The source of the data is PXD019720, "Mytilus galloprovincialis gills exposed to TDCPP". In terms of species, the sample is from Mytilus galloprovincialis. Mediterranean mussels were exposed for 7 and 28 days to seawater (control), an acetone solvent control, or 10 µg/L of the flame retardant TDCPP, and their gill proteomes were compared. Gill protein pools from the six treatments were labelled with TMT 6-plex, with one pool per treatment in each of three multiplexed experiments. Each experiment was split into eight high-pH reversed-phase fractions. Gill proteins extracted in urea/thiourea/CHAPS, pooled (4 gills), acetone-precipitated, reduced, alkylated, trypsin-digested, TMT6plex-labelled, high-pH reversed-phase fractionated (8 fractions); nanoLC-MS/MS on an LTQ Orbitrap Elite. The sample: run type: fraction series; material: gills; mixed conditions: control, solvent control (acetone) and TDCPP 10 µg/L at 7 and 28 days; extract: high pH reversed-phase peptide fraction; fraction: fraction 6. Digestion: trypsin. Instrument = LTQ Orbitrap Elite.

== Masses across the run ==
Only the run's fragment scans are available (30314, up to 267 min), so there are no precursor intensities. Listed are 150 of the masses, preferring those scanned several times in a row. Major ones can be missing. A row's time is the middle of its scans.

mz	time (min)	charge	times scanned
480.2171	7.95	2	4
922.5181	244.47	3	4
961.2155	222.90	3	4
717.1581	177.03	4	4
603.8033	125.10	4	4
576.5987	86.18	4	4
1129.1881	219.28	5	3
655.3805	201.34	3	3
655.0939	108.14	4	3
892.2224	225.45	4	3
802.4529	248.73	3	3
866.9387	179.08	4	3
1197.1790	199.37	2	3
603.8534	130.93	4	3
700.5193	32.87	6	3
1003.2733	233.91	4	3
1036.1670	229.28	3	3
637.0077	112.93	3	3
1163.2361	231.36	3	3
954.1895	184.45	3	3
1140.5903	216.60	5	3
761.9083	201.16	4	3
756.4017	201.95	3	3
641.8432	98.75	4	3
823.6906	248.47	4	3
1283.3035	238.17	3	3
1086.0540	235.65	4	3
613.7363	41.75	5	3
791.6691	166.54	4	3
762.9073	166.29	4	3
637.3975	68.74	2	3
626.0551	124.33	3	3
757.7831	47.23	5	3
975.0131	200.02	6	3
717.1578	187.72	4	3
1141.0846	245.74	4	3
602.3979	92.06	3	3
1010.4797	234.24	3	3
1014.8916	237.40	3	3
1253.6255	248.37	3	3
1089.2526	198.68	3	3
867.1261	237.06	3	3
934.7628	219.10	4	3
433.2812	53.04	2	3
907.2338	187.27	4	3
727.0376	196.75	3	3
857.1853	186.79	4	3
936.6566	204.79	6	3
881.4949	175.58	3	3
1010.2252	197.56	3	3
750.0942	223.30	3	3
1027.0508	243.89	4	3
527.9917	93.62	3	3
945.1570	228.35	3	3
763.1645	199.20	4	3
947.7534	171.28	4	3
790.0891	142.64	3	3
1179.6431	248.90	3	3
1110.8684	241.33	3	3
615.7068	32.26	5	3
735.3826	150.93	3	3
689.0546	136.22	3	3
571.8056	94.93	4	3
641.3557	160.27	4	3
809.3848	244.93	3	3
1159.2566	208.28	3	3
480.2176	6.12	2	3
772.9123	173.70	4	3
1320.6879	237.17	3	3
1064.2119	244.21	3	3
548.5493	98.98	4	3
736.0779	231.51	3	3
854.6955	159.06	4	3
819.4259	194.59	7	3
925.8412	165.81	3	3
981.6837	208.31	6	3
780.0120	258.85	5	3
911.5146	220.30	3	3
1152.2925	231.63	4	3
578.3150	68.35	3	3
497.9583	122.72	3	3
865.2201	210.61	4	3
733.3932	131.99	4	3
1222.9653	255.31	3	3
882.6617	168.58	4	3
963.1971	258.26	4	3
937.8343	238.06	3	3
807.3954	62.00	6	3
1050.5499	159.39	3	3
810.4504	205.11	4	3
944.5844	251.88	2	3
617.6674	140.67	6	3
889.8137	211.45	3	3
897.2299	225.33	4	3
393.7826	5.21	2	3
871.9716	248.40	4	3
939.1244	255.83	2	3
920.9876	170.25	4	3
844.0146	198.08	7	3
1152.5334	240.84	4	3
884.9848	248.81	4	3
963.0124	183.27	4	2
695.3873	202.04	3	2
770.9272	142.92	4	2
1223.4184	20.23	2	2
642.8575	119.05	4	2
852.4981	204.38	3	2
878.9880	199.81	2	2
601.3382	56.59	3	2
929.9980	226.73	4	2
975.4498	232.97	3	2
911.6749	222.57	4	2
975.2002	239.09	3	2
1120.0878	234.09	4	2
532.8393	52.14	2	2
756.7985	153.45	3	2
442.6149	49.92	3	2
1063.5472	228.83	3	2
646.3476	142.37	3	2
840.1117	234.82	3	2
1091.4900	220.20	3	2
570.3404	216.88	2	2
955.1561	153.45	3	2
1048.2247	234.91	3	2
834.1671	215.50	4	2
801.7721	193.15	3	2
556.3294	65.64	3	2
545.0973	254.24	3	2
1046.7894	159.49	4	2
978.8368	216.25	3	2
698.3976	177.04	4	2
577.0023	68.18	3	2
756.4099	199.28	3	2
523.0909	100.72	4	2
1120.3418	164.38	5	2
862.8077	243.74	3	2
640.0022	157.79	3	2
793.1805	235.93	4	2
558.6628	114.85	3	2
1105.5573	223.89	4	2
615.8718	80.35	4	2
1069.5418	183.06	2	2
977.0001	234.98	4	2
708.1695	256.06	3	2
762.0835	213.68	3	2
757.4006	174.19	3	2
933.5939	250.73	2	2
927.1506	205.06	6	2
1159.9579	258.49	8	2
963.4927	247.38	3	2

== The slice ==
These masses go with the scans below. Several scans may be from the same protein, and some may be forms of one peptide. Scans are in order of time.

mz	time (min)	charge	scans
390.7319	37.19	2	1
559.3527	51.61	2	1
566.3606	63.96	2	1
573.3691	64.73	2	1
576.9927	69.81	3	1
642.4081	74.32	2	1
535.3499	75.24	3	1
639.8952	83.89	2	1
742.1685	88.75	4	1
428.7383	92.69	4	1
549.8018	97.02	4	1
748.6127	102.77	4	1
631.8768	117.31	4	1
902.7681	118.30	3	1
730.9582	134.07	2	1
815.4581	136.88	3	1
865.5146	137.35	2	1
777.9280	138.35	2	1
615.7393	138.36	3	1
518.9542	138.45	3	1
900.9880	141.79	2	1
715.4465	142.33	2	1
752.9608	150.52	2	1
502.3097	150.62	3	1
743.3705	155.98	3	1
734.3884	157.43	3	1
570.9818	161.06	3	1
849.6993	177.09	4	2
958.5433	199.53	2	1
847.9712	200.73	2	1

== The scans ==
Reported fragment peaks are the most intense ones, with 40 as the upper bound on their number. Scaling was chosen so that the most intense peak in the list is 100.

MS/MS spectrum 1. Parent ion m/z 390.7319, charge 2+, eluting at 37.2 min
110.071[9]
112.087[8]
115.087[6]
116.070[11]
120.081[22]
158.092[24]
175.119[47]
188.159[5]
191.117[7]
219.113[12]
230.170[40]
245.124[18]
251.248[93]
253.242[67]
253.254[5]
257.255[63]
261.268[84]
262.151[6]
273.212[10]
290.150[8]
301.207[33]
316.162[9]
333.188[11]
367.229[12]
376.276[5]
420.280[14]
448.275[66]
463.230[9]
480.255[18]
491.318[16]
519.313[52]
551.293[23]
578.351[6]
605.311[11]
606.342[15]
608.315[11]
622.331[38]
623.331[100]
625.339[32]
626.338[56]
Possible identities: no peptide assigned

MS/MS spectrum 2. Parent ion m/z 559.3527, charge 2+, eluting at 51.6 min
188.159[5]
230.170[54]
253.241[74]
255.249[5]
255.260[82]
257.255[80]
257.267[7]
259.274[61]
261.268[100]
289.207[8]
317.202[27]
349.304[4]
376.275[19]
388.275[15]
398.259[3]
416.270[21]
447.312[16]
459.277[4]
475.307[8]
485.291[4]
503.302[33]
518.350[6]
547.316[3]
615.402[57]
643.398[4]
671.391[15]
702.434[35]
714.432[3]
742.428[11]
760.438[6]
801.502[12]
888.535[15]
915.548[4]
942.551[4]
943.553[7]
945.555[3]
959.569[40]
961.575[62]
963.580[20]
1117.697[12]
Possible identities:
1) [TMT6plex]-SVSPAAK[TMT6plex]: very high, 99%
Peak assignments:
188.159[5] "none"
230.170[54] "intact tag"
253.241[74] "none"
255.249[5] "none"
255.260[82] "none"
257.255[80] "none"
257.267[7] "none"
259.274[61] "none"
261.268[100] "none"
289.207[8] "a1+"
317.202[27] "b1+"
349.304[4] "none"
376.275[19] "y1+"
388.275[15] "a2+"
398.259[3] "b2-H2O+"
416.270[21] "b2+"
447.312[16] "y2+"
459.277[4] "none"
475.307[8] "a3+"
485.291[4] "b3-H2O+"
503.302[33] "b3+"
518.350[6] "y3+"
547.316[3] "none"
615.402[57] "y4+"
643.398[4] "a5+"
671.391[15] "b5+"
702.434[35] "y5+"
714.432[3] "a6+"
742.428[11] "b6+"
760.438[6] "none"
801.502[12] "y6+"
888.535[15] "none"
915.548[4] "none"
942.551[4] "none"
943.553[7] "none"
945.555[3] "none"
959.569[40] "none"
961.575[62] "none"
963.580[20] "none"
1117.697[12] "parent+"

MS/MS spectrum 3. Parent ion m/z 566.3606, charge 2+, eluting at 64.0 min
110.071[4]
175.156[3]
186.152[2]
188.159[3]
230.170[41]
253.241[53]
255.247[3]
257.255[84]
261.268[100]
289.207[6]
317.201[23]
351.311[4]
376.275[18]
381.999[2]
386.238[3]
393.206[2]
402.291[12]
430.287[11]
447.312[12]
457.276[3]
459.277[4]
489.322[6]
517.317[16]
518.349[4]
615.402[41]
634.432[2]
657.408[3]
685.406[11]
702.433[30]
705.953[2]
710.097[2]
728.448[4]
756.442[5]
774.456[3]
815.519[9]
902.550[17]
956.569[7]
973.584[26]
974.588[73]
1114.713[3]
Possible identities:
1) [TMT6plex]-SISPAAK[TMT6plex]: very high, 99%
Peak assignments:
110.071[4] "none"
175.156[3] "none"
186.152[2] "none"
188.159[3] "none"
230.170[41] "intact tag"
253.241[53] "none"
255.247[3] "none"
257.255[84] "none"
261.268[100] "none"
289.207[6] "a1+"
317.201[23] "b1+"
351.311[4] "none"
376.275[18] "y1+"
381.999[2] "none"
386.238[3] "none"
393.206[2] "none"
402.291[12] "a2+"
430.287[11] "b2+"
447.312[12] "y2+"
457.276[3] "none"
459.277[4] "none"
489.322[6] "a3+"
517.317[16] "b3+"
518.349[4] "y3+"
615.402[41] "y4+"
634.432[2] "none"
657.408[3] "a5+"
685.406[11] "b5+"
702.433[30] "y5+"
705.953[2] "none"
710.097[2] "none"
728.448[4] "a6+"
756.442[5] "b6+"
774.456[3] "none"
815.519[9] "y6+"
902.550[17] "none"
956.569[7] "none"
973.584[26] "none"
974.588[73] "none"
1114.713[3] "none"

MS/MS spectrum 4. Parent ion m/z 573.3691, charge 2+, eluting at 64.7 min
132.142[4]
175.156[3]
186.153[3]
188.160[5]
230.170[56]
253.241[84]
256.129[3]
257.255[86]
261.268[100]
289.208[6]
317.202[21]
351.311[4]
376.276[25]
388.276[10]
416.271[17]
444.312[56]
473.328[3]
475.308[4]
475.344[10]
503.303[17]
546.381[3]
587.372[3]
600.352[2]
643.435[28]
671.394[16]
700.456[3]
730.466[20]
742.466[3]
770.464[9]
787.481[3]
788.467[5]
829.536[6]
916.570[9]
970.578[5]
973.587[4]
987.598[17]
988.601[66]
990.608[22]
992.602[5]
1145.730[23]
Possible identities:
1) [TMT6plex]-SVSPAVK[TMT6plex]: very high, 99%
Peak assignments:
132.142[4] "none"
175.156[3] "none"
186.153[3] "none"
188.160[5] "none"
230.170[56] "intact tag"
253.241[84] "none"
256.129[3] "internal SPA"
257.255[86] "none"
261.268[100] "none"
289.208[6] "a1+"
317.202[21] "b1+"
351.311[4] "none"
376.276[25] "y1+"
388.276[10] "a2+"
416.271[17] "b2+"
444.312[56] "none"
473.328[3] "none"
475.308[4] "a3+"
475.344[10] "y2+"
503.303[17] "b3+"
546.381[3] "y3+"
587.372[3] "none"
600.352[2] "b4+"
643.435[28] "y4+"
671.394[16] "b5+"
700.456[3] "none"
730.466[20] "y5+"
742.466[3] "a6+"
770.464[9] "b6+"
787.481[3] "none"
788.467[5] "none"
829.536[6] "y6+"
916.570[9] "none"
970.578[5] "none"
973.587[4] "none"
987.598[17] "none"
988.601[66] "none"
990.608[22] "none"
992.602[5] "none"
1145.730[23] "parent+"

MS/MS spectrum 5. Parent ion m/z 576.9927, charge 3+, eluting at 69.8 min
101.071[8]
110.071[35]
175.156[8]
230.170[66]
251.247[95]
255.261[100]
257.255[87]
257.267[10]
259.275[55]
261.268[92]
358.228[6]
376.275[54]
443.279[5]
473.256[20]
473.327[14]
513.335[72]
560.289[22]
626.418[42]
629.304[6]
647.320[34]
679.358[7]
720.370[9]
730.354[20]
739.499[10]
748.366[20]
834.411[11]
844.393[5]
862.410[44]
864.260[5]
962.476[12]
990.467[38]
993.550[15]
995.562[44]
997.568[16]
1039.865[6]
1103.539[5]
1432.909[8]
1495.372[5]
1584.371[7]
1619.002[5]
Possible identities:
1) [TMT6plex]-QDSSTNQLIHK[TMT6plex]: very high, 99%
Peak assignments:
101.071[8] "immonium Q"
110.071[35] "immonium H"
175.156[8] "none"
230.170[66] "intact tag"
251.247[95] "none"
255.261[100] "none"
257.255[87] "none"
257.267[10] "none"
259.275[55] "none"
261.268[92] "none"
358.228[6] "b1+"
376.275[54] "y1+"
443.279[5] "none"
473.256[20] "b2+"
473.327[14] "none"
513.335[72] "y2+"
560.289[22] "b3+"
626.418[42] "y3+"
629.304[6] "b4-H2O+"
647.320[34] "b4+"
679.358[7] "none"
720.370[9] "a5+"
730.354[20] "b5-H2O+"
739.499[10] "y4+"
748.366[20] "b5+"
834.411[11] "a6+"
844.393[5] "b6-H2O+"
862.410[44] "b6+"
864.260[5] "none"
962.476[12] "a7+"
990.467[38] "b7+"
993.550[15] "none"
995.562[44] "none"
997.568[16] "none"
1039.865[6] "none"
1103.539[5] "none"
1432.909[8] "none"
1495.372[5] "none"
1584.371[7] "none"
1619.002[5] "none"

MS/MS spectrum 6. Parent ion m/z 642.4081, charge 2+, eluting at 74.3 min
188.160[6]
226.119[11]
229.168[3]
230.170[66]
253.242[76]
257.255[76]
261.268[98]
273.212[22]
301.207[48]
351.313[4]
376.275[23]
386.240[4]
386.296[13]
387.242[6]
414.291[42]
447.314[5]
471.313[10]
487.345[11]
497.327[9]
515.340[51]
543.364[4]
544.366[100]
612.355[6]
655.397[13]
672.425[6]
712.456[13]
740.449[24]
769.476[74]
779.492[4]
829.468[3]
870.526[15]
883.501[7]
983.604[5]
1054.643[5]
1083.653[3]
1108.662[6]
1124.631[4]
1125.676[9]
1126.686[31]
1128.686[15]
Possible identities:
1) [TMT6plex]-ALTPQPAK[TMT6plex]: very high, 99%
Peak assignments:
188.160[6] "none"
226.119[11] "internal PQ"
229.168[3] "none"
230.170[66] "intact tag"
253.242[76] "none"
257.255[76] "none"
261.268[98] "none"
273.212[22] "a1+"
301.207[48] "b1+"
351.313[4] "none"
376.275[23] "y1+"
386.240[4] "none"
386.296[13] "a2+"
387.242[6] "none"
414.291[42] "b2+"
447.314[5] "y2+"
471.313[10] "none"
487.345[11] "a3+"
497.327[9] "b3-H2O+"
515.340[51] "b3+"
543.364[4] "none"
544.366[100] "y3+"
612.355[6] "none"
655.397[13] "y4-NH3+"
672.425[6] "y4+"
712.456[13] "a5+"
740.449[24] "b5+"
769.476[74] "y5+"
779.492[4] "none"
829.468[3] "none"
870.526[15] "y6+"
883.501[7] "none"
983.604[5] "y7+"
1054.643[5] "none"
1083.653[3] "none"
1108.662[6] "none"
1124.631[4] "none"
1125.676[9] "none"
1126.686[31] "none"
1128.686[15] "none"

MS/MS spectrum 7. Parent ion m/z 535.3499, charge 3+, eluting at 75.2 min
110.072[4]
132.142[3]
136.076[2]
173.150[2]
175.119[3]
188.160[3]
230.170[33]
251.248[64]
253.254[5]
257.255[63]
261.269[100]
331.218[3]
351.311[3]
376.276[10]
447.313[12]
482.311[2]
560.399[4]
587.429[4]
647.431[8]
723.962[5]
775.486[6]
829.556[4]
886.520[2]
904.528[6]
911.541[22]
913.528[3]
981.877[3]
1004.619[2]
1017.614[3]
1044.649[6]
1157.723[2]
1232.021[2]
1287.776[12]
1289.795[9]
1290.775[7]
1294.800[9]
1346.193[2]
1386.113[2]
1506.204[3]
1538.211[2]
Possible identities:
1) [TMT6plex]-K[TMT6plex]IEQSIAK[TMT6plex]: very high, 99%
Peak assignments:
110.072[4] "none"
132.142[3] "none"
136.076[2] "none"
173.150[2] "none"
175.119[3] "none"
188.160[3] "none"
230.170[33] "intact tag"
251.248[64] "none"
253.254[5] "none"
257.255[63] "none"
261.269[100] "none"
331.218[3] "none"
351.311[3] "none"
376.276[10] "y1+"
447.313[12] "y2+"
482.311[2] "none"
560.399[4] "y3+"
587.429[4] "b1+"
647.431[8] "y4+"
723.962[5] "none"
775.486[6] "y5+"
829.556[4] "b3+"
886.520[2] "y6-H2O+"
904.528[6] "y6+"
911.541[22] "none"
913.528[3] "none"
981.877[3] "none"
1004.619[2] "none"
1017.614[3] "y7+"
1044.649[6] "b5+"
1157.723[2] "b6+"
1232.021[2] "none"
1287.776[12] "none"
1289.795[9] "none"
1290.775[7] "none"
1294.800[9] "none"
1346.193[2] "none"
1386.113[2] "none"
1506.204[3] "none"
1538.211[2] "none"

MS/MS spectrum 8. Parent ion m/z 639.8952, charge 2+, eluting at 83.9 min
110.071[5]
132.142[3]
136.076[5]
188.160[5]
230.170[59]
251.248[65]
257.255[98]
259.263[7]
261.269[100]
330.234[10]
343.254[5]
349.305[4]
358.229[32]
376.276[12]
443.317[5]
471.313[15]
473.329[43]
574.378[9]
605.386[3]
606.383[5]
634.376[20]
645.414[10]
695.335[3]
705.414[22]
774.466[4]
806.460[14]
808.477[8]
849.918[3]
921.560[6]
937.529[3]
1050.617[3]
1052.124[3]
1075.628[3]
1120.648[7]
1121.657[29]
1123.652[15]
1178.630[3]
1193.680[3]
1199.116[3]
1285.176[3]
Possible identities:
1) [TMT6plex]-QLYATPK[TMT6plex]: very high, 99%
Peak assignments:
110.071[5] "none"
132.142[3] "none"
136.076[5] "immonium Y"
188.160[5] "none"
230.170[59] "intact tag"
251.248[65] "none"
257.255[98] "none"
259.263[7] "none"
261.269[100] "none"
330.234[10] "a1+"
343.254[5] "none"
349.305[4] "none"
358.229[32] "b1+"
376.276[12] "y1+"
443.317[5] "a2+"
471.313[15] "b2+"
473.329[43] "y2+"
574.378[9] "y3+"
605.386[3] "none"
606.383[5] "a3+"
634.376[20] "b3+"
645.414[10] "y4+"
695.335[3] "none"
705.414[22] "b4+"
774.466[4] "none"
806.460[14] "b5+"
808.477[8] "y5+"
849.918[3] "none"
921.560[6] "y6+"
937.529[3] "none"
1050.617[3] "none"
1052.124[3] "none"
1075.628[3] "none"
1120.648[7] "none"
1121.657[29] "none"
1123.652[15] "none"
1178.630[3] "none"
1193.680[3] "none"
1199.116[3] "none"
1285.176[3] "none"

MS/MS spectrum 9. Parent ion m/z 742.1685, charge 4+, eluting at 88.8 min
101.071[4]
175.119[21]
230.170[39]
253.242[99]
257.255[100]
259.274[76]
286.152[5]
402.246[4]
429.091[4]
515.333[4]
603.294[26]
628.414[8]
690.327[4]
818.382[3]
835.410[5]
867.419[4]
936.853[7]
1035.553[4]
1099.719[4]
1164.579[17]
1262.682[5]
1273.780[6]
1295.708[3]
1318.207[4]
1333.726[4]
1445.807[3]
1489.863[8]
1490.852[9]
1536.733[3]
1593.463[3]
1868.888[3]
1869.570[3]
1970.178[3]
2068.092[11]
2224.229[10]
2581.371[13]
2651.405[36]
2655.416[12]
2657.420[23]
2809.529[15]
Possible identities:
1) [TMT6plex]-GGSGDSQK[TMT6plex]STLSESSNK[TMT6plex]ILVQR: very high, 99%
Peak assignments:
101.071[4] "immonium Q"
175.119[21] "y1+"
230.170[39] "intact tag"
253.242[99] "none"
257.255[100] "none"
259.274[76] "none"
286.152[5] "y2-NH3+"
402.246[4] "y3+"
429.091[4] "none"
515.333[4] "y4+"
603.294[26] "b5+"
628.414[8] "y5+"
690.327[4] "b6+"
818.382[3] "b7+"
835.410[5] "none"
867.419[4] "none"
936.853[7] "none"
1035.553[4] "none"
1099.719[4] "y7+"
1164.579[17] "none"
1262.682[5] "b9+"
1273.780[6] "y9+"
1295.708[3] "none"
1318.207[4] "none"
1333.726[4] "none"
1445.807[3] "none"
1489.863[8] "y11+"
1490.852[9] "none"
1536.733[3] "none"
1593.463[3] "none"
1868.888[3] "none"
1869.570[3] "none"
1970.178[3] "none"
2068.092[11] "none"
2224.229[10] "none"
2581.371[13] "none"
2651.405[36] "none"
2655.416[12] "none"
2657.420[23] "none"
2809.529[15] "none"

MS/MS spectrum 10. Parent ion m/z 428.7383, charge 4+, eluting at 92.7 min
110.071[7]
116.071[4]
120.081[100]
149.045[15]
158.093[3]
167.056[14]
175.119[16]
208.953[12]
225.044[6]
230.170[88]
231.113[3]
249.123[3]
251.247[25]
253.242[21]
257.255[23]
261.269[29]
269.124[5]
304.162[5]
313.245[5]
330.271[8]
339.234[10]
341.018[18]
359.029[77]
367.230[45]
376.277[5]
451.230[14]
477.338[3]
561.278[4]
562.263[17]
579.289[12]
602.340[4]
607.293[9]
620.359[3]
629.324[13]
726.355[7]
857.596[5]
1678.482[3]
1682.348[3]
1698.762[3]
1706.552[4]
Possible identities:
1) [TMT6plex]-HFDK[TMT6plex]FQFER: very high, 99%
Peak assignments:
110.071[7] "immonium H"
116.071[4] "none"
120.081[100] "immonium F"
149.045[15] "none"
158.093[3] "y1-NH3+"
167.056[14] "none"
175.119[16] "y1+"
208.953[12] "none"
225.044[6] "none"
230.170[88] "intact tag"
231.113[3] "none"
249.123[3] "none"
251.247[25] "none"
253.242[21] "none"
257.255[23] "none"
261.269[29] "none"
269.124[5] "none"
304.162[5] "y2+"
313.245[5] "none"
330.271[8] "none"
339.234[10] "a1+"
341.018[18] "none"
359.029[77] "none"
367.230[45] "b1+"
376.277[5] "none"
451.230[14] "y3+"
477.338[3] "none"
561.278[4] "y4-H2O+"
562.263[17] "y4-NH3+"
579.289[12] "y4+"
602.340[4] "none"
607.293[9] "none"
620.359[3] "internal FDK[TMT6plex]"
629.324[13] "b3+"
726.355[7] "y5+"
857.596[5] "none"
1678.482[3] "none"
1682.348[3] "none"
1698.762[3] "none"
1706.552[4] "none"

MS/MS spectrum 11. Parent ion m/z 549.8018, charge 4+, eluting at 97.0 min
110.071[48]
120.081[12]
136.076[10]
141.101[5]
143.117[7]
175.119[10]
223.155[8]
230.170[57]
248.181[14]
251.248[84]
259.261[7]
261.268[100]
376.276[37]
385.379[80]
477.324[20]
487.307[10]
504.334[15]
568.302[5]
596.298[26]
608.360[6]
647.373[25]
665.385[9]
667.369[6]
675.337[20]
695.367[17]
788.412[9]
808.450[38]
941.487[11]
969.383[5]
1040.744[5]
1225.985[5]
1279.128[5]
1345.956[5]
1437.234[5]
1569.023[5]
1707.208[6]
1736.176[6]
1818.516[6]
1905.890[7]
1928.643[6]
Possible identities:
1) [TMT6plex]-DNHVLHVTDTGIGMTK[TMT6plex]: high, 90%
Peak assignments:
110.071[48] "immonium H"
120.081[12] "none"
136.076[10] "none"
141.101[5] "none"
143.117[7] "none"
175.119[10] "none"
223.155[8] "none"
230.170[57] "intact tag"
248.181[14] "none"
251.248[84] "none"
259.261[7] "none"
261.268[100] "none"
376.276[37] "y1+"
385.379[80] "none"
477.324[20] "y2+"
487.307[10] "none"
504.334[15] "none"
568.302[5] "a3+"
596.298[26] "b3+"
608.360[6] "y3+"
647.373[25] "y4-H2O+"
665.385[9] "y4+"
667.369[6] "a4+"
675.337[20] "none"
695.367[17] "b4+"
788.412[9] "none"
808.450[38] "b5+"
941.487[11] "none"
969.383[5] "none"
1040.744[5] "none"
1225.985[5] "none"
1279.128[5] "none"
1345.956[5] "none"
1437.234[5] "none"
1569.023[5] "none"
1707.208[6] "none"
1736.176[6] "none"
1818.516[6] "none"
1905.890[7] "none"
1928.643[6] "none"

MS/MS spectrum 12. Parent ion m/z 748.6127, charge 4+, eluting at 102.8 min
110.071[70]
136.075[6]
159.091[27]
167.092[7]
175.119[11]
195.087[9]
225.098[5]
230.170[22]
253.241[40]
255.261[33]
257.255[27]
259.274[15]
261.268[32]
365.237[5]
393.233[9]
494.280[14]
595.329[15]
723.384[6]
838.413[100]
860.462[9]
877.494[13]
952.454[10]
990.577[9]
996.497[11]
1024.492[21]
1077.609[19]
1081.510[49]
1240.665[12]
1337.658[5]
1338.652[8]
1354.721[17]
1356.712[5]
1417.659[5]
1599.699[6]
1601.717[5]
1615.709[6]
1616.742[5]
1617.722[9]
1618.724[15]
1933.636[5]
Possible identities:
1) [TMT6plex]-YTTQDWGHSNSMNYSLSEK[TMT6plex]ER: very high, 99%
Peak assignments:
110.071[70] "immonium H"
136.075[6] "immonium Y"
159.091[27] "immonium W"
167.092[7] "internal GH-CO"
175.119[11] "y1+"
195.087[9] "internal GH"
225.098[5] "internal HS"
230.170[22] "intact tag"
253.241[40] "none"
255.261[33] "none"
257.255[27] "none"
259.274[15] "none"
261.268[32] "none"
365.237[5] "a1+"
393.233[9] "b1+"
494.280[14] "b2+"
595.329[15] "b3+"
723.384[6] "b4+"
838.413[100] "b5+"
860.462[9] "y5-NH3+"
877.494[13] "y5+"
952.454[10] "none"
990.577[9] "y6+"
996.497[11] "a6+"
1024.492[21] "b6+"
1077.609[19] "y7+"
1081.510[49] "b7+"
1240.665[12] "y8+"
1337.658[5] "none"
1338.652[8] "none"
1354.721[17] "y9+"
1356.712[5] "none"
1417.659[5] "none"
1599.699[6] "none"
1601.717[5] "none"
1615.709[6] "none"
1616.742[5] "none"
1617.722[9] "none"
1618.724[15] "none"
1933.636[5] "none"

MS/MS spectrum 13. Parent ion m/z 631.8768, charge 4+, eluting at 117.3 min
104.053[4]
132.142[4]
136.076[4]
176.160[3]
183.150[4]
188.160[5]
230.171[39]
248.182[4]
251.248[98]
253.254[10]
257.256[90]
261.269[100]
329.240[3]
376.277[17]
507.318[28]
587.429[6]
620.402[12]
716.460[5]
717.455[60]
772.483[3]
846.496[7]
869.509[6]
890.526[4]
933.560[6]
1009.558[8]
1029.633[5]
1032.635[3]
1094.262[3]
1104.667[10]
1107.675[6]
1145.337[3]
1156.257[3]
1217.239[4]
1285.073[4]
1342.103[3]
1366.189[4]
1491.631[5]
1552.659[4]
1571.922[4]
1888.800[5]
Possible identities:
1) [TMT6plex]-K[TMT6plex]EALEK[TMT6plex]EYEPLMK[TMT6plex]: very high, 99%
Peak assignments:
104.053[4] "immonium M"
132.142[4] "none"
136.076[4] "immonium Y"
176.160[3] "none"
183.150[4] "none"
188.160[5] "none"
230.171[39] "intact tag"
248.182[4] "none"
251.248[98] "none"
253.254[10] "none"
257.256[90] "none"
261.269[100] "none"
329.240[3] "none"
376.277[17] "y1+"
507.318[28] "y2+"
587.429[6] "b1+"
620.402[12] "y3+"
716.460[5] "none"
717.455[60] "y4+"
772.483[3] "none"
846.496[7] "y5+"
869.509[6] "none"
890.526[4] "none"
933.560[6] "none"
1009.558[8] "y6+"
1029.633[5] "b5+"
1032.635[3] "none"
1094.262[3] "none"
1104.667[10] "none"
1107.675[6] "none"
1145.337[3] "none"
1156.257[3] "none"
1217.239[4] "none"
1285.073[4] "none"
1342.103[3] "none"
1366.189[4] "none"
1491.631[5] "none"
1552.659[4] "none"
1571.922[4] "none"
1888.800[5] "none"

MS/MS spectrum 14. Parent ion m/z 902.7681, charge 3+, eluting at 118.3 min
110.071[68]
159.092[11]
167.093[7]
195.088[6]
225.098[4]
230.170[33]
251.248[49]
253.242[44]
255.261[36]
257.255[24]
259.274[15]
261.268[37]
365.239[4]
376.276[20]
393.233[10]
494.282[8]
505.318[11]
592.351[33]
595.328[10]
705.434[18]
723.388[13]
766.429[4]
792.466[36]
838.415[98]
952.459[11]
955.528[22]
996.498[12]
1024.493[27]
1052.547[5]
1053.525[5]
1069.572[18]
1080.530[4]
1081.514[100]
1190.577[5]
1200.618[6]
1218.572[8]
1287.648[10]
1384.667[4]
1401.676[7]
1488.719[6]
Relative to scan 12, the neutral mass is about 285.14 Da lighter. Recurring here: that scan's b1+, b2+, b3+, b4+, b5+, b6+ and b7+. Shifted by that mass: scan 12's y5+ to 592.35 (y3+ here), y6+ to 705.43 (y4+ here), y7+ to 792.47 (y5+ here), y8+ to 955.53 (y6+ here), y9+ to 1069.57 (y7+ here).
Possible identities:
1) [TMT6plex]-YTTQDWGHSNSMNYSLSEK[TMT6plex]: very high, 99%
Peak assignments:
110.071[68] "immonium H"
159.092[11] "immonium W"
167.093[7] "internal GH-CO"
195.088[6] "internal GH"
225.098[4] "internal HS"
230.170[33] "intact tag"
251.248[49] "none"
253.242[44] "none"
255.261[36] "none"
257.255[24] "none"
259.274[15] "none"
261.268[37] "none"
365.239[4] "a1+"
376.276[20] "y1+"
393.233[10] "b1+"
494.282[8] "b2+"
505.318[11] "y2+"
592.351[33] "y3+"
595.328[10] "b3+"
705.434[18] "y4+"
723.388[13] "b4+"
766.429[4] "none"
792.466[36] "y5+"
838.415[98] "b5+"
952.459[11] "none"
955.528[22] "y6+"
996.498[12] "a6+"
1024.493[27] "b6+"
1052.547[5] "y7-NH3+"
1053.525[5] "a7+"
1069.572[18] "y7+"
1080.530[4] "none"
1081.514[100] "b7+"
1190.577[5] "a8+"
1200.618[6] "y8+"
1218.572[8] "b8+"
1287.648[10] "y9+"
1384.667[4] "y10-NH3+"
1401.676[7] "y10+"
1488.719[6] "y11+"

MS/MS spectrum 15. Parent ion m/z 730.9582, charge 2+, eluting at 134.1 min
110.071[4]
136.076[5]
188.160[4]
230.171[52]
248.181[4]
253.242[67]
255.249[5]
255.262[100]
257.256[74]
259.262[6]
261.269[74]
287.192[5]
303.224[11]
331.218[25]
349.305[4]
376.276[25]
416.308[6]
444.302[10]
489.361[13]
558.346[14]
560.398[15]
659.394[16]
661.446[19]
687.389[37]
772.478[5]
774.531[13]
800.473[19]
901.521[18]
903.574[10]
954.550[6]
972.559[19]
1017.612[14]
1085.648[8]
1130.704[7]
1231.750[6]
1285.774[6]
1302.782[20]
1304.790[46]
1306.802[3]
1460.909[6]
Possible identities:
1) [TMT6plex]-TINELTALK[TMT6plex]: very high, 99%
Peak assignments:
110.071[4] "none"
136.076[5] "none"
188.160[4] "none"
230.171[52] "intact tag"
248.181[4] "none"
253.242[67] "none"
255.249[5] "none"
255.262[100] "none"
257.256[74] "none"
259.262[6] "none"
261.269[74] "none"
287.192[5] "none"
303.224[11] "a1+"
331.218[25] "b1+"
349.305[4] "none"
376.276[25] "y1+"
416.308[6] "a2+"
444.302[10] "b2+"
489.361[13] "y2+"
558.346[14] "b3+"
560.398[15] "y3+"
659.394[16] "a4+"
661.446[19] "y4+"
687.389[37] "b4+"
772.478[5] "a5+"
774.531[13] "y5+"
800.473[19] "b5+"
901.521[18] "b6+"
903.574[10] "y6+"
954.550[6] "b7-H2O+"
972.559[19] "b7+"
1017.612[14] "y7+"
1085.648[8] "b8+"
1130.704[7] "y8+"
1231.750[6] "none"
1285.774[6] "none"
1302.782[20] "none"
1304.790[46] "none"
1306.802[3] "none"
1460.909[6] "parent+"

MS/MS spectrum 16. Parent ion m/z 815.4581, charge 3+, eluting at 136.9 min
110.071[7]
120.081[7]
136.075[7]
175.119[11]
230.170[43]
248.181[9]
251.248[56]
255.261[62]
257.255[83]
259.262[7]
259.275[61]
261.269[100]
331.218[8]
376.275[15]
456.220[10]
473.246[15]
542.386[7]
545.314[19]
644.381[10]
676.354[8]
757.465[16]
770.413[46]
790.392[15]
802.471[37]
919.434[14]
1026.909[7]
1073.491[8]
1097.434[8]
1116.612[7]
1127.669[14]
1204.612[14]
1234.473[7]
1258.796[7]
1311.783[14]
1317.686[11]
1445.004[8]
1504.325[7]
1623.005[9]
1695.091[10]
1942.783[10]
Possible identities:
1) [TMT6plex]-TVDMNETLALK[TMT6plex]PLSPSNR: very high, 99%
Peak assignments:
110.071[7] "none"
120.081[7] "none"
136.075[7] "none"
175.119[11] "y1+"
230.170[43] "intact tag"
248.181[9] "none"
251.248[56] "none"
255.261[62] "none"
257.255[83] "none"
259.262[7] "none"
259.275[61] "none"
261.269[100] "none"
331.218[8] "b1+"
376.275[15] "none"
456.220[10] "y4-NH3+"
473.246[15] "y4+"
542.386[7] "internal ALK[TMT6plex]"
545.314[19] "b3+"
644.381[10] "none"
676.354[8] "b4+"
757.465[16] "none"
770.413[46] "y7+"
790.392[15] "b5+"
802.471[37] "none"
919.434[14] "b6+"
1026.909[7] "none"
1073.491[8] "none"
1097.434[8] "none"
1116.612[7] "none"
1127.669[14] "y8+"
1204.612[14] "b9+"
1234.473[7] "none"
1258.796[7] "none"
1311.783[14] "y10+"
1317.686[11] "b10+"
1445.004[8] "none"
1504.325[7] "none"
1623.005[9] "none"
1695.091[10] "none"
1942.783[10] "none"

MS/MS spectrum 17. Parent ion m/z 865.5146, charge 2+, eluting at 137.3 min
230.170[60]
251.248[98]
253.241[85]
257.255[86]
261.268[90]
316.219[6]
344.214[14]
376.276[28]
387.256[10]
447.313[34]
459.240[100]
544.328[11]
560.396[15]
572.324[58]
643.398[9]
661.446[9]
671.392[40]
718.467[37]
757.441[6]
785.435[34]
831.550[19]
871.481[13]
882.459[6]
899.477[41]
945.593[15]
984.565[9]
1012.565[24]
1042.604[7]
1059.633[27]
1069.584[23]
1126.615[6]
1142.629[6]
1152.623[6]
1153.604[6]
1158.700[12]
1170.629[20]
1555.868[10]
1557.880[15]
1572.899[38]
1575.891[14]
Possible identities:
1) [TMT6plex]-NDLVNNLGTIAK[TMT6plex]: very high, 99%
Peak assignments:
230.170[60] "intact tag"
251.248[98] "none"
253.241[85] "none"
257.255[86] "none"
261.268[90] "none"
316.219[6] "a1+"
344.214[14] "b1+"
376.276[28] "y1+"
387.256[10] "none"
447.313[34] "y2+"
459.240[100] "b2+"
544.328[11] "a3+"
560.396[15] "y3+"
572.324[58] "b3+"
643.398[9] "a4+"
661.446[9] "y4+"
671.392[40] "b4+"
718.467[37] "y5+"
757.441[6] "a5+"
785.435[34] "b5+"
831.550[19] "y6+"
871.481[13] "a6+"
882.459[6] "b6-NH3+"
899.477[41] "b6+"
945.593[15] "y7+"
984.565[9] "a7+"
1012.565[24] "b7+"
1042.604[7] "y8-NH3+"
1059.633[27] "y8+"
1069.584[23] "b8+"
1126.615[6] "none"
1142.629[6] "a9+"
1152.623[6] "b9-H2O+"
1153.604[6] "b9-NH3+"
1158.700[12] "y9+"
1170.629[20] "b9+"
1555.868[10] "none"
1557.880[15] "none"
1572.899[38] "none"
1575.891[14] "none"

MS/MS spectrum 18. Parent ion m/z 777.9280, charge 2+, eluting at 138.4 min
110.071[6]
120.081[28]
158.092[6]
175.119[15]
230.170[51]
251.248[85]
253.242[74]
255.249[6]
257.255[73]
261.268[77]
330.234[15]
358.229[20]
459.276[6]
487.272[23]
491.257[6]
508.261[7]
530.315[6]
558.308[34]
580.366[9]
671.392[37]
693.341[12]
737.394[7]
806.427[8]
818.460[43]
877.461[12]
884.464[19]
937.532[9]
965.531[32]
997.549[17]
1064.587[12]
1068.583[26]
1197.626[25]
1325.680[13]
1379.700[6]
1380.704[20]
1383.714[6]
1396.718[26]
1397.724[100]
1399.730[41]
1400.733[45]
Possible identities:
1) [TMT6plex]-QEAIFFVAGTSR: very high, 99%
Peak assignments:
110.071[6] "none"
120.081[28] "immonium F"
158.092[6] "y1-NH3+"
175.119[15] "y1+"
230.170[51] "intact tag"
251.248[85] "none"
253.242[74] "none"
255.249[6] "none"
257.255[73] "none"
261.268[77] "none"
330.234[15] "a1+"
358.229[20] "b1+"
459.276[6] "a2+"
487.272[23] "b2+"
491.257[6] "y5+"
508.261[7] "none"
530.315[6] "a3+"
558.308[34] "b3+"
580.366[9] "none"
671.392[37] "b4+"
693.341[12] "none"
737.394[7] "y7+"
806.427[8] "none"
818.460[43] "b5+"
877.461[12] "none"
884.464[19] "y8+"
937.532[9] "a6+"
965.531[32] "b6+"
997.549[17] "y9+"
1064.587[12] "none"
1068.583[26] "y10+"
1197.626[25] "y11+"
1325.680[13] "none"
1379.700[6] "none"
1380.704[20] "none"
1383.714[6] "none"
1396.718[26] "none"
1397.724[100] "none"
1399.730[41] "none"
1400.733[45] "none"
Likely also present: [TMT6plex]-YDGQIAVFGK[TMT6plex] (2+), giving b2+ 508.26, y3+ 580.37, b4+ 693.34, b5+ 806.43, b6+ 877.46

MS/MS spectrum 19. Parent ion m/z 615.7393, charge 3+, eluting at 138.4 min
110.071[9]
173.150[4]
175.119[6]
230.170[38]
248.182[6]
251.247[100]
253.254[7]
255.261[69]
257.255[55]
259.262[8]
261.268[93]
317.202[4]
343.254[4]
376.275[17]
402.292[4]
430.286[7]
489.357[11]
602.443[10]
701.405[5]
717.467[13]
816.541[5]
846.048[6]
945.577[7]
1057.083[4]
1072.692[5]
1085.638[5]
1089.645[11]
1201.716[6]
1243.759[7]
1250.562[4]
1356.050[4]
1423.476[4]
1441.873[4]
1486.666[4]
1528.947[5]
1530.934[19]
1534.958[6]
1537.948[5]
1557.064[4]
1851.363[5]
Possible identities:
1) [TMT6plex]-SLIK[TMT6plex]EVDIIK[TMT6plex]: high, 90%
Peak assignments:
110.071[9] "none"
173.150[4] "none"
175.119[6] "none"
230.170[38] "intact tag"
248.182[6] "none"
251.247[100] "none"
253.254[7] "none"
255.261[69] "none"
257.255[55] "none"
259.262[8] "none"
261.268[93] "none"
317.202[4] "b1+"
343.254[4] "none"
376.275[17] "y1+"
402.292[4] "a2+"
430.286[7] "b2+"
489.357[11] "y2+"
602.443[10] "y3+"
701.405[5] "none"
717.467[13] "y4+"
816.541[5] "y5+"
846.048[6] "none"
945.577[7] "y6+"
1057.083[4] "none"
1072.692[5] "none"
1085.638[5] "none"
1089.645[11] "none"
1201.716[6] "none"
1243.759[7] "b7+"
1250.562[4] "none"
1356.050[4] "none"
1423.476[4] "none"
1441.873[4] "none"
1486.666[4] "none"
1528.947[5] "none"
1530.934[19] "none"
1534.958[6] "none"
1537.948[5] "none"
1557.064[4] "none"
1851.363[5] "none"

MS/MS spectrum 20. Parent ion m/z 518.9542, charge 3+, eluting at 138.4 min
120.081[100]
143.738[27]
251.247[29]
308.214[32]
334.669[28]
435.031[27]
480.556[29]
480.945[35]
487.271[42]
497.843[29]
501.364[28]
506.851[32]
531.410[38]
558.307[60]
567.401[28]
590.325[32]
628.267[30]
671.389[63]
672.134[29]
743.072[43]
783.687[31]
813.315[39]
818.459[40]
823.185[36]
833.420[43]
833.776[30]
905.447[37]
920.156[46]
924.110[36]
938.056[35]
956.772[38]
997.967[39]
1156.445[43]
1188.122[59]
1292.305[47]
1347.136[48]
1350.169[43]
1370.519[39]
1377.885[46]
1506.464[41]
The same neutral mass as scan 18, at another charge and at about the same time. The peaks in common include that scan's b2+, b3+, b4+ and b5+.
Possible identities:
1) [TMT6plex]-QEAIFFVAGTSR: high, 90%
Peak assignments:
120.081[100] "immonium F"
143.738[27] "none"
251.247[29] "none"
308.214[32] "none"
334.669[28] "none"
435.031[27] "none"
480.556[29] "none"
480.945[35] "none"
487.271[42] "b2+"
497.843[29] "none"
501.364[28] "none"
506.851[32] "none"
531.410[38] "none"
558.307[60] "b3+"
567.401[28] "none"
590.325[32] "y6+"
628.267[30] "none"
671.389[63] "b4+"
672.134[29] "none"
743.072[43] "none"
783.687[31] "none"
813.315[39] "none"
818.459[40] "b5+"
823.185[36] "none"
833.420[43] "none"
833.776[30] "none"
905.447[37] "none"
920.156[46] "none"
924.110[36] "none"
938.056[35] "none"
956.772[38] "none"
997.967[39] "none"
1156.445[43] "none"
1188.122[59] "none"
1292.305[47] "none"
1347.136[48] "none"
1350.169[43] "none"
1370.519[39] "none"
1377.885[46] "none"
1506.464[41] "none"

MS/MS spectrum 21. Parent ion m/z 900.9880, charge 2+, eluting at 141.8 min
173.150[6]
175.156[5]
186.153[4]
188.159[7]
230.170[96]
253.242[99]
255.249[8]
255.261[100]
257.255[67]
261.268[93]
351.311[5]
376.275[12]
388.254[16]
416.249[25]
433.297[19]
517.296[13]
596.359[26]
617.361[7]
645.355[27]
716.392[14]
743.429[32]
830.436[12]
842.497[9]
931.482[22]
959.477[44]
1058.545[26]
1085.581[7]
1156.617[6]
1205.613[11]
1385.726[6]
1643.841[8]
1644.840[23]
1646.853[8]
Possible identities:
1) [TMT6plex]-WTQANEVFYGK[TMT6plex]: very high, 99%
Peak assignments:
173.150[6] "none"
175.156[5] "none"
186.153[4] "none"
188.159[7] "none"
230.170[96] "intact tag"
253.242[99] "none"
255.249[8] "none"
255.261[100] "none"
257.255[67] "none"
261.268[93] "none"
351.311[5] "none"
376.275[12] "y1+"
388.254[16] "a1+"
416.249[25] "b1+"
433.297[19] "y2+"
517.296[13] "b2+"
596.359[26] "y3+"
617.361[7] "a3+"
645.355[27] "b3+"
716.392[14] "b4+"
743.429[32] "y4+"
830.436[12] "b5+"
842.497[9] "y5+"
931.482[22] "a6+"
959.477[44] "b6+"
1058.545[26] "b7+"
1085.581[7] "y7+"
1156.617[6] "y8+"
1205.613[11] "b8+"
1385.726[6] "y10+"
1643.841[8] "none"
1644.840[23] "none"
1646.853[8] "none"

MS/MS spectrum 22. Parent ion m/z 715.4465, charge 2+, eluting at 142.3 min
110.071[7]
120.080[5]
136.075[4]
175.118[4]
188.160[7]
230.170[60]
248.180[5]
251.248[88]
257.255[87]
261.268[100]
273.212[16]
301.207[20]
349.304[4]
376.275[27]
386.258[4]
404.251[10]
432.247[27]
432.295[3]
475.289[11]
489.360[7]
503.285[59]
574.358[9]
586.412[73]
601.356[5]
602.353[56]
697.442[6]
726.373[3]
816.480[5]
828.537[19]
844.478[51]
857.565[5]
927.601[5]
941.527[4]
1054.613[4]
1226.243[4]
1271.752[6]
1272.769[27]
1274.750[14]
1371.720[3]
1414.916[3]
Possible identities:
1) [TMT6plex]-AMAVLEPLK[TMT6plex]: very high, 99%
Peak assignments:
110.071[7] "none"
120.080[5] "none"
136.075[4] "none"
175.118[4] "none"
188.160[7] "none"
230.170[60] "intact tag"
248.180[5] "none"
251.248[88] "none"
257.255[87] "none"
261.268[100] "none"
273.212[16] "a1+"
301.207[20] "b1+"
349.304[4] "none"
376.275[27] "y1+"
386.258[4] "none"
404.251[10] "a2+"
432.247[27] "b2+"
432.295[3] "none"
475.289[11] "a3+"
489.360[7] "y2+"
503.285[59] "b3+"
574.358[9] "a4+"
586.412[73] "y3+"
601.356[5] "none"
602.353[56] "b4+"
697.442[6] "y4-H2O+"
726.373[3] "none"
816.480[5] "a6+"
828.537[19] "y5+"
844.478[51] "b6+"
857.565[5] "none"
927.601[5] "y6+"
941.527[4] "b7+"
1054.613[4] "b8+"
1226.243[4] "none"
1271.752[6] "none"
1272.769[27] "none"
1274.750[14] "none"
1371.720[3] "none"
1414.916[3] "none"

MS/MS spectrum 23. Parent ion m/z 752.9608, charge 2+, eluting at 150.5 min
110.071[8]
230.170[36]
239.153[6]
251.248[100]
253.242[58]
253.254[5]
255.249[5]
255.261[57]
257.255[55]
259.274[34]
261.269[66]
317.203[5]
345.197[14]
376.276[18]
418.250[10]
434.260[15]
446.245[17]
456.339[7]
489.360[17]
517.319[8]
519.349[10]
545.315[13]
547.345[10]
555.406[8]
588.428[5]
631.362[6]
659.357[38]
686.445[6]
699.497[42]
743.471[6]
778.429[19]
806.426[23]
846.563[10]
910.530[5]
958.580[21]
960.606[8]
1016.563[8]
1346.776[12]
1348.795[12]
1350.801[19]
Possible identities:
1) [TMT6plex]-DTVNFPILK[TMT6plex]: very high, 99%
Peak assignments:
110.071[8] "none"
230.170[36] "intact tag"
239.153[6] "none"
251.248[100] "none"
253.242[58] "none"
253.254[5] "none"
255.249[5] "none"
255.261[57] "none"
257.255[55] "none"
259.274[34] "none"
261.269[66] "none"
317.203[5] "a1+"
345.197[14] "b1+"
376.276[18] "y1+"
418.250[10] "a2+"
434.260[15] "none"
446.245[17] "b2+"
456.339[7] "none"
489.360[17] "y2+"
517.319[8] "a3+"
519.349[10] "none"
545.315[13] "b3+"
547.345[10] "none"
555.406[8] "none"
588.428[5] "none"
631.362[6] "a4+"
659.357[38] "b4+"
686.445[6] "none"
699.497[42] "y4+"
743.471[6] "none"
778.429[19] "a5+"
806.426[23] "b5+"
846.563[10] "y5+"
910.530[5] "none"
958.580[21] "none"
960.606[8] "y6+"
1016.563[8] "b7+"
1346.776[12] "none"
1348.795[12] "none"
1350.801[19] "none"

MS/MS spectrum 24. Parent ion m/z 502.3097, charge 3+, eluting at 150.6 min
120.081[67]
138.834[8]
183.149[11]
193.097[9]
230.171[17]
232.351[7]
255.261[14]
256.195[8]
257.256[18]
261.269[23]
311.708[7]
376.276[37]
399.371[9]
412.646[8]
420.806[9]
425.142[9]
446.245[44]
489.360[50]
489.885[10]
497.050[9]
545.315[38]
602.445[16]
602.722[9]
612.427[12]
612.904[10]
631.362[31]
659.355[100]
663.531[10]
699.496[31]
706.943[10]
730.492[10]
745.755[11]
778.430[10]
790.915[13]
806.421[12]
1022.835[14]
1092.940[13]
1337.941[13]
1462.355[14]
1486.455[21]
Same neutral mass as scan 23, in a different charge state and at about the same time. The peaks in common include scan 23's b2+, b3+, b4+, b5+, y1+, y2+ and y4+.
Possible identities:
1) [TMT6plex]-DTVNFPILK[TMT6plex]: very high, 99%
Peak assignments:
120.081[67] "immonium F"
138.834[8] "none"
183.149[11] "none"
193.097[9] "none"
230.171[17] "intact tag"
232.351[7] "none"
255.261[14] "none"
256.195[8] "none"
257.256[18] "none"
261.269[23] "none"
311.708[7] "none"
376.276[37] "y1+"
399.371[9] "none"
412.646[8] "none"
420.806[9] "none"
425.142[9] "none"
446.245[44] "b2+"
489.360[50] "y2+"
489.885[10] "none"
497.050[9] "none"
545.315[38] "b3+"
602.445[16] "y3+"
602.722[9] "none"
612.427[12] "none"
612.904[10] "none"
631.362[31] "a4+"
659.355[100] "b4+"
663.531[10] "none"
699.496[31] "y4+"
706.943[10] "none"
730.492[10] "none"
745.755[11] "none"
778.430[10] "a5+"
790.915[13] "none"
806.421[12] "b5+"
1022.835[14] "none"
1092.940[13] "none"
1337.941[13] "none"
1462.355[14] "none"
1486.455[21] "none"

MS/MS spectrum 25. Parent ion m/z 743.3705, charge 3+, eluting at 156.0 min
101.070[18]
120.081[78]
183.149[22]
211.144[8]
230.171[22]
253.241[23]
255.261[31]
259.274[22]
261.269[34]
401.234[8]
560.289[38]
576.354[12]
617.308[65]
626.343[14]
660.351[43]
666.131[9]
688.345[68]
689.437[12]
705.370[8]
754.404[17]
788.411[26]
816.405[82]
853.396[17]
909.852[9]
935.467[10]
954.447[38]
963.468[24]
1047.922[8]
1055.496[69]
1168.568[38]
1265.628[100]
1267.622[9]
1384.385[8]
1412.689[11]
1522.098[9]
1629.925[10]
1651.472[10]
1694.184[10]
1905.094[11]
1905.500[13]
Possible identities:
1) [TMT6plex]-SGADGAQFPLTTSNC[Carbamidomethyl]LFGR: very high, 99%
Peak assignments:
101.070[18] "immonium Q"
120.081[78] "immonium F"
183.149[22] "internal PL-CO"
211.144[8] "internal PL"
230.171[22] "intact tag"
253.241[23] "none"
255.261[31] "none"
259.274[22] "none"
261.269[34] "none"
401.234[8] "none"
560.289[38] "b4+"
576.354[12] "none"
617.308[65] "b5+"
626.343[14] "none"
660.351[43] "a6+"
666.131[9] "none"
688.345[68] "b6+"
689.437[12] "none"
705.370[8] "none"
754.404[17] "none"
788.411[26] "a7+"
816.405[82] "b7+"
853.396[17] "y7+"
909.852[9] "none"
935.467[10] "none"
954.447[38] "y8+"
963.468[24] "b8+"
1047.922[8] "none"
1055.496[69] "y9+"
1168.568[38] "y10+"
1265.628[100] "y11+"
1267.622[9] "none"
1384.385[8] "none"
1412.689[11] "y12+"
1522.098[9] "none"
1629.925[10] "none"
1651.472[10] "none"
1694.184[10] "none"
1905.094[11] "none"
1905.500[13] "none"
Likely also present: [TMT6plex]-GNPQQVQQAVQMIAEK[TMT6plex] (3+), giving b2+ 401.23, y3+ 576.35, b4+ 626.34, y4+ 689.44, b5+ 754.40

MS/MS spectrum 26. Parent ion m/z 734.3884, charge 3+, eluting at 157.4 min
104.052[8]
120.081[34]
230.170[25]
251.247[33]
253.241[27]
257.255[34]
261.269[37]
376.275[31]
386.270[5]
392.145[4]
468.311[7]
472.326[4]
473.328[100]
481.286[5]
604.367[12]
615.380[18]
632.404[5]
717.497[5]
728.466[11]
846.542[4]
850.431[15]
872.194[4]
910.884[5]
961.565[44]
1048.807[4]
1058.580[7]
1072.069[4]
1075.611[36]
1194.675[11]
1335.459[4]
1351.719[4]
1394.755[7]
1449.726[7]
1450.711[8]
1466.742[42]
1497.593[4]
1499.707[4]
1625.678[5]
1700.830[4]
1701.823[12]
Possible identities:
1) [TMT6plex]-RVFITDNFEDMMPK[TMT6plex]: very high, 99%
Peak assignments:
104.052[8] "immonium M"
120.081[34] "immonium F"
230.170[25] "intact tag"
251.247[33] "none"
253.241[27] "none"
257.255[34] "none"
261.269[37] "none"
376.275[31] "y1+"
386.270[5] "b1+"
392.145[4] "internal FED"
468.311[7] "b2-NH3+"
472.326[4] "none"
473.328[100] "y2+"
481.286[5] "b6++"
604.367[12] "y3+"
615.380[18] "b3-NH3+"
632.404[5] "b3+"
717.497[5] "none"
728.466[11] "b4-NH3+"
846.542[4] "b5+"
850.431[15] "y5+"
872.194[4] "none"
910.884[5] "none"
961.565[44] "b6+"
1048.807[4] "none"
1058.580[7] "b7-NH3+"
1072.069[4] "none"
1075.611[36] "b7+"
1194.675[11] "none"
1335.459[4] "none"
1351.719[4] "b9+"
1394.755[7] "none"
1449.726[7] "b10-NH3+"
1450.711[8] "none"
1466.742[42] "b10+"
1497.593[4] "none"
1499.707[4] "none"
1625.678[5] "none"
1700.830[4] "none"
1701.823[12] "none"

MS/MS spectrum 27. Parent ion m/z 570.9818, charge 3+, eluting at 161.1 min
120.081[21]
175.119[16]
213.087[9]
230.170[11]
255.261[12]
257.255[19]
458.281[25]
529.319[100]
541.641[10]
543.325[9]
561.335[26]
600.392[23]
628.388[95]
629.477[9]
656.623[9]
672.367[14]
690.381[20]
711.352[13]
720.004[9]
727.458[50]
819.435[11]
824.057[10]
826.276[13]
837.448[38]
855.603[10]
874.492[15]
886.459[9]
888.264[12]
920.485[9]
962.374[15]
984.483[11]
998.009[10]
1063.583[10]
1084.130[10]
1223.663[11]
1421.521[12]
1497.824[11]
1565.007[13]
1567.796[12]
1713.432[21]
Possible identities:
1) [TMT6plex]-DLAVVM[Oxidation]FETATLR: very high, 99%
Peak assignments:
120.081[21] "immonium F"
175.119[16] "y1+"
213.087[9] "none"
230.170[11] "intact tag"
255.261[12] "none"
257.255[19] "none"
458.281[25] "b2+"
529.319[100] "b3+"
541.641[10] "none"
543.325[9] "y5-H2O+"
561.335[26] "y5+"
600.392[23] "a4+"
628.388[95] "b4+"
629.477[9] "none"
656.623[9] "none"
672.367[14] "y6-H2O+"
690.381[20] "y6+"
711.352[13] "none"
720.004[9] "none"
727.458[50] "b5+"
819.435[11] "y7-H2O+"
824.057[10] "none"
826.276[13] "none"
837.448[38] "y7+"
855.603[10] "none"
874.492[15] "b6+"
886.459[9] "none"
888.264[12] "none"
920.485[9] "y8-CH4SO+"
962.374[15] "none"
984.483[11] "y8+"
998.009[10] "none"
1063.583[10] "none"
1084.130[10] "none"
1223.663[11] "none"
1421.521[12] "none"
1497.824[11] "none"
1565.007[13] "none"
1567.796[12] "none"
1713.432[21] "none"

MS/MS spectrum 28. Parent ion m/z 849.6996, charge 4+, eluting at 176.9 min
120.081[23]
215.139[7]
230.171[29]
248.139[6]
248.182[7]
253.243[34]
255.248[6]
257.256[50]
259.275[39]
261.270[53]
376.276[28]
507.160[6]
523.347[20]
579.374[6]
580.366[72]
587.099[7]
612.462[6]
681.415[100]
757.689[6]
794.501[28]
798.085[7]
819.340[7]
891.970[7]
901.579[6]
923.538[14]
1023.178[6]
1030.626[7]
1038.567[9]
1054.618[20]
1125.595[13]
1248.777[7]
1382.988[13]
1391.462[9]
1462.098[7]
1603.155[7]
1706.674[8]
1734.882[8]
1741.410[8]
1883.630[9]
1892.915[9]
Possible identities:
1) [TMT6plex]-GSWK[TMT6plex]HPEGDDTLLQFTSDELTGFK[TMT6plex]: high, 90%
Peak assignments:
120.081[23] "immonium F"
215.139[7] "internal TL"
230.171[29] "intact tag"
248.139[6] "none"
248.182[7] "none"
253.243[34] "none"
255.248[6] "none"
257.256[50] "none"
259.275[39] "none"
261.270[53] "none"
376.276[28] "y1+"
507.160[6] "none"
523.347[20] "y2+"
579.374[6] "none"
580.366[72] "y3+"
587.099[7] "none"
612.462[6] "none"
681.415[100] "y4+"
757.689[6] "none"
794.501[28] "y5+"
798.085[7] "none"
819.340[7] "none"
891.970[7] "none"
901.579[6] "none"
923.538[14] "y6+"
1023.178[6] "none"
1030.626[7] "none"
1038.567[9] "y7+"
1054.618[20] "b5+"
1125.595[13] "y8+"
1248.777[7] "none"
1382.988[13] "none"
1391.462[9] "none"
1462.098[7] "none"
1603.155[7] "none"
1706.674[8] "none"
1734.882[8] "none"
1741.410[8] "none"
1883.630[9] "none"
1892.915[9] "none"

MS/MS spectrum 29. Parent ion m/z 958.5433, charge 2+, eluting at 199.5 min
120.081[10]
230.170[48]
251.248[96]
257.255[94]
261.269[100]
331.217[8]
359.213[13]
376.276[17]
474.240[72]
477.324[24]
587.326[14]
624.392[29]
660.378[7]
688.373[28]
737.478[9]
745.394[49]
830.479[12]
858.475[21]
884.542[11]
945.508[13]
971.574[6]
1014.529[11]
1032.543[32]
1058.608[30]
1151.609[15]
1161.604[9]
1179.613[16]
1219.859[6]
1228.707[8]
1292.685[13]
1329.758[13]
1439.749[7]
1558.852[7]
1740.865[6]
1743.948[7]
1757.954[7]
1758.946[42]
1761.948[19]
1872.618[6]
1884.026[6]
Possible identities:
1) [TMT6plex]-EDITGISSFIFTK[TMT6plex]: very high, 99%
Peak assignments:
120.081[10] "immonium F"
230.170[48] "intact tag"
251.248[96] "none"
257.255[94] "none"
261.269[100] "none"
331.217[8] "a1+"
359.213[13] "b1+"
376.276[17] "y1+"
474.240[72] "b2+"
477.324[24] "y2+"
587.326[14] "b3+"
624.392[29] "y3+"
660.378[7] "a4+"
688.373[28] "b4+"
737.478[9] "y4+"
745.394[49] "b5+"
830.479[12] "a6+"
858.475[21] "b6+"
884.542[11] "y5+"
945.508[13] "b7+"
971.574[6] "y6+"
1014.529[11] "b8-H2O+"
1032.543[32] "b8+"
1058.608[30] "y7+"
1151.609[15] "a9+"
1161.604[9] "b9-H2O+"
1179.613[16] "b9+"
1219.859[6] "none"
1228.707[8] "y9+"
1292.685[13] "b10+"
1329.758[13] "y10+"
1439.749[7] "b11+"
1558.852[7] "none"
1740.865[6] "none"
1743.948[7] "none"
1757.954[7] "none"
1758.946[42] "none"
1761.948[19] "none"
1872.618[6] "none"
1884.026[6] "none"

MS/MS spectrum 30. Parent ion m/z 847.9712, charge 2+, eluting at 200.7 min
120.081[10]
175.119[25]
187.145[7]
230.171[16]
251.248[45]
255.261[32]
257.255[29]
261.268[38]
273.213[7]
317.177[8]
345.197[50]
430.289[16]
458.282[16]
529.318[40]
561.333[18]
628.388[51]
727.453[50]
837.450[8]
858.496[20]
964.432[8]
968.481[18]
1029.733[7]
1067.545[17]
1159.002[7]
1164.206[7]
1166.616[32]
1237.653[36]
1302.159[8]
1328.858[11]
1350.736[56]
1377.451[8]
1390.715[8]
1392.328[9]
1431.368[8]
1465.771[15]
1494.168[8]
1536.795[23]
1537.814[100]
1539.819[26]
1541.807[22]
Relative to scan 27, the neutral mass is about 16.00 Da lighter. The peaks in common include that scan's b2+, b3+, b4+, b5+, y1+, y5+ and y7+. Shifted by that mass: scan 27's b6+ to 858.50, y8+ to 968.48.
Possible identities:
1) [TMT6plex]-DLAVVMFETATLR: very high, 99%
Peak assignments:
120.081[10] "immonium F"
175.119[25] "y1+"
187.145[7] "none"
230.171[16] "intact tag"
251.248[45] "none"
255.261[32] "none"
257.255[29] "none"
261.268[38] "none"
273.213[7] "none"
317.177[8] "none"
345.197[50] "b1+"
430.289[16] "a2+"
458.282[16] "b2+"
529.318[40] "b3+"
561.333[18] "y5+"
628.388[51] "b4+"
727.453[50] "b5+"
837.450[8] "y7+"
858.496[20] "b6+"
964.432[8] "none"
968.481[18] "y8+"
1029.733[7] "none"
1067.545[17] "y9+"
1159.002[7] "none"
1164.206[7] "none"
1166.616[32] "y10+"
1237.653[36] "y11+"
1302.159[8] "none"
1328.858[11] "none"
1350.736[56] "y12+"
1377.451[8] "none"
1390.715[8] "none"
1392.328[9] "none"
1431.368[8] "none"
1465.771[15] "none"
1494.168[8] "none"
1536.795[23] "none"
1537.814[100] "none"
1539.819[26] "none"
1541.807[22] "none"

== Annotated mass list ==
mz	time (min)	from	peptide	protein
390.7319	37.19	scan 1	unlabelled	-
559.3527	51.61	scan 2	[TMT6plex]-SVSPAAK[TMT6plex]	Antigen KI-67 (A0A8B6CXX8)
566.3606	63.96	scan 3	[TMT6plex]-SISPAAK[TMT6plex]	Antigen KI-67 (A0A8B6CXX8)
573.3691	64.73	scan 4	[TMT6plex]-SVSPAVK[TMT6plex]	Antigen KI-67 (A0A8B6CXX8)
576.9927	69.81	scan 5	[TMT6plex]-QDSSTNQLIHK[TMT6plex]	Fumarylacetoacetase-like C-terminal domain-containing protein (A0A8B6EHT6)
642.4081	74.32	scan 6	[TMT6plex]-ALTPQPAK[TMT6plex]	Antigen KI-67 (A0A8B6CXX8)
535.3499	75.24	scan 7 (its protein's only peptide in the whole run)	[TMT6plex]-K[TMT6plex]IEQSIAK[TMT6plex]	Amyloid beta protein binding protein 1 (A0A8B6F5G2) (rests on one peptide)
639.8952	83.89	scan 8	[TMT6plex]-QLYATPK[TMT6plex]	Antigen KI-67 (A0A8B6CXX8)
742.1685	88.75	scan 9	[TMT6plex]-GGSGDSQK[TMT6plex]STLSESSNK[TMT6plex]ILVQR	Uncharacterized protein (A0A8B6HIW0)
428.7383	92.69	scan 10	[TMT6plex]-HFDK[TMT6plex]FQFER	Probable glutamine--tRNA ligase (A0A8B6FWA8)
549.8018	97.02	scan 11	[TMT6plex]-DNHVLHVTDTGIGMTK[TMT6plex]	Heat shock protein 90kDa beta (A0A8B6BR27)
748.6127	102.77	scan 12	[TMT6plex]-YTTQDWGHSNSMNYSLSEK[TMT6plex]ER	Tektin (A0A8B6HQ37)
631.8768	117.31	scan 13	[TMT6plex]-K[TMT6plex]EALEK[TMT6plex]EYEPLMK[TMT6plex]	Heat shock protein 90kDa beta (A0A8B6BR27)
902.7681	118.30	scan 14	[TMT6plex]-YTTQDWGHSNSMNYSLSEK[TMT6plex]	Tektin (A0A8B6HQ37)
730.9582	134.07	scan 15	[TMT6plex]-TINELTALK[TMT6plex]	Paramyosin (O96064)
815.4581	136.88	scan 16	[TMT6plex]-TVDMNETLALK[TMT6plex]PLSPSNR	Antigen KI-67 (A0A8B6CXX8)
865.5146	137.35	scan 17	[TMT6plex]-NDLVNNLGTIAK[TMT6plex]	Heat shock protein 90kDa beta (A0A8B6BR27)
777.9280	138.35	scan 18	[TMT6plex]-QEAIFFVAGTSR	Heat shock protein 90kDa beta (A0A8B6BR27)
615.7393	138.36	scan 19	[TMT6plex]-SLIK[TMT6plex]EVDIIK[TMT6plex]	Tektin (A0A8B6HQ37)
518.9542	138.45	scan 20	[TMT6plex]-QEAIFFVAGTSR	Heat shock protein 90kDa beta (A0A8B6BR27)
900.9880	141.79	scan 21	[TMT6plex]-WTQANEVFYGK[TMT6plex]	ATP synthase subunit b (A0A8B6GFA2)
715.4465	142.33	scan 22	[TMT6plex]-AMAVLEPLK[TMT6plex]	Probable glutamine--tRNA ligase (A0A8B6FWA8)
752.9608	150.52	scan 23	[TMT6plex]-DTVNFPILK[TMT6plex]	ATP synthase subunit b (A0A8B6GFA2)
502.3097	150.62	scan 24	[TMT6plex]-DTVNFPILK[TMT6plex]	ATP synthase subunit b (A0A8B6GFA2)
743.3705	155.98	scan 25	[TMT6plex]-SGADGAQFPLTTSNC[Carbamidomethyl]LFGR	Antigen KI-67 (A0A8B6CXX8)
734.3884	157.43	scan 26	[TMT6plex]-RVFITDNFEDMMPK[TMT6plex]	Heat shock protein 90kDa beta (A0A8B6BR27)
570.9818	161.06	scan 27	[TMT6plex]-DLAVVM[Oxidation]FETATLR	Heat shock protein 90kDa beta (A0A8B6BR27)
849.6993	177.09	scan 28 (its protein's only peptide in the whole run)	[TMT6plex]-GSWK[TMT6plex]HPEGDDTLLQFTSDELTGFK[TMT6plex]	Alpha-galactosidase (A0A8B6FIB0) (rests on one peptide)
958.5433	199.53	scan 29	[TMT6plex]-EDITGISSFIFTK[TMT6plex]	Lethal(2) giant larvae protein (A0A8B6C4P6)
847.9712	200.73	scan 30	[TMT6plex]-DLAVVMFETATLR	Heat shock protein 90kDa beta (A0A8B6BR27)

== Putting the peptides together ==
- Scans 2, 3, 4, 6, 8, 16 and 25: 7 peptides of Antigen KI-67 (MGAL_10B066930, A0A8B6CXX8). These scans cover residues 12-30, 133-150, 166-173, 369-375, 444-450, 523-529 and 1330-1336 of its 1987 residues.
- Scans 10 and 22: 2 peptides of Probable glutamine--tRNA ligase (MGAL_10B092239B, A0A8B6FWA8). These scans cover residues 584-592 and 813-821 of its 851 residues.
- Scans 11, 13, 17, 18, 20, 26, 27 and 30: 6 peptides of Heat shock protein 90kDa beta (MGAL_10B072105, A0A8B6BR27). These scans cover residues 145-172, 424-437, 543-554, 616-628 and 720-732 of its 1209 residues.
- Scans 12, 14 and 19: 3 peptides of Tektin (MGAL_10B037938, A0A8B6HQ37). These scans cover residues 88-108 and 212-221 of its 489 residues.
- Scans 21, 23 and 24: 2 peptides of ATP synthase subunit b (MGAL_10B016461, A0A8B6GFA2). These scans cover residues 58-68 and 71-79 of its 288 residues.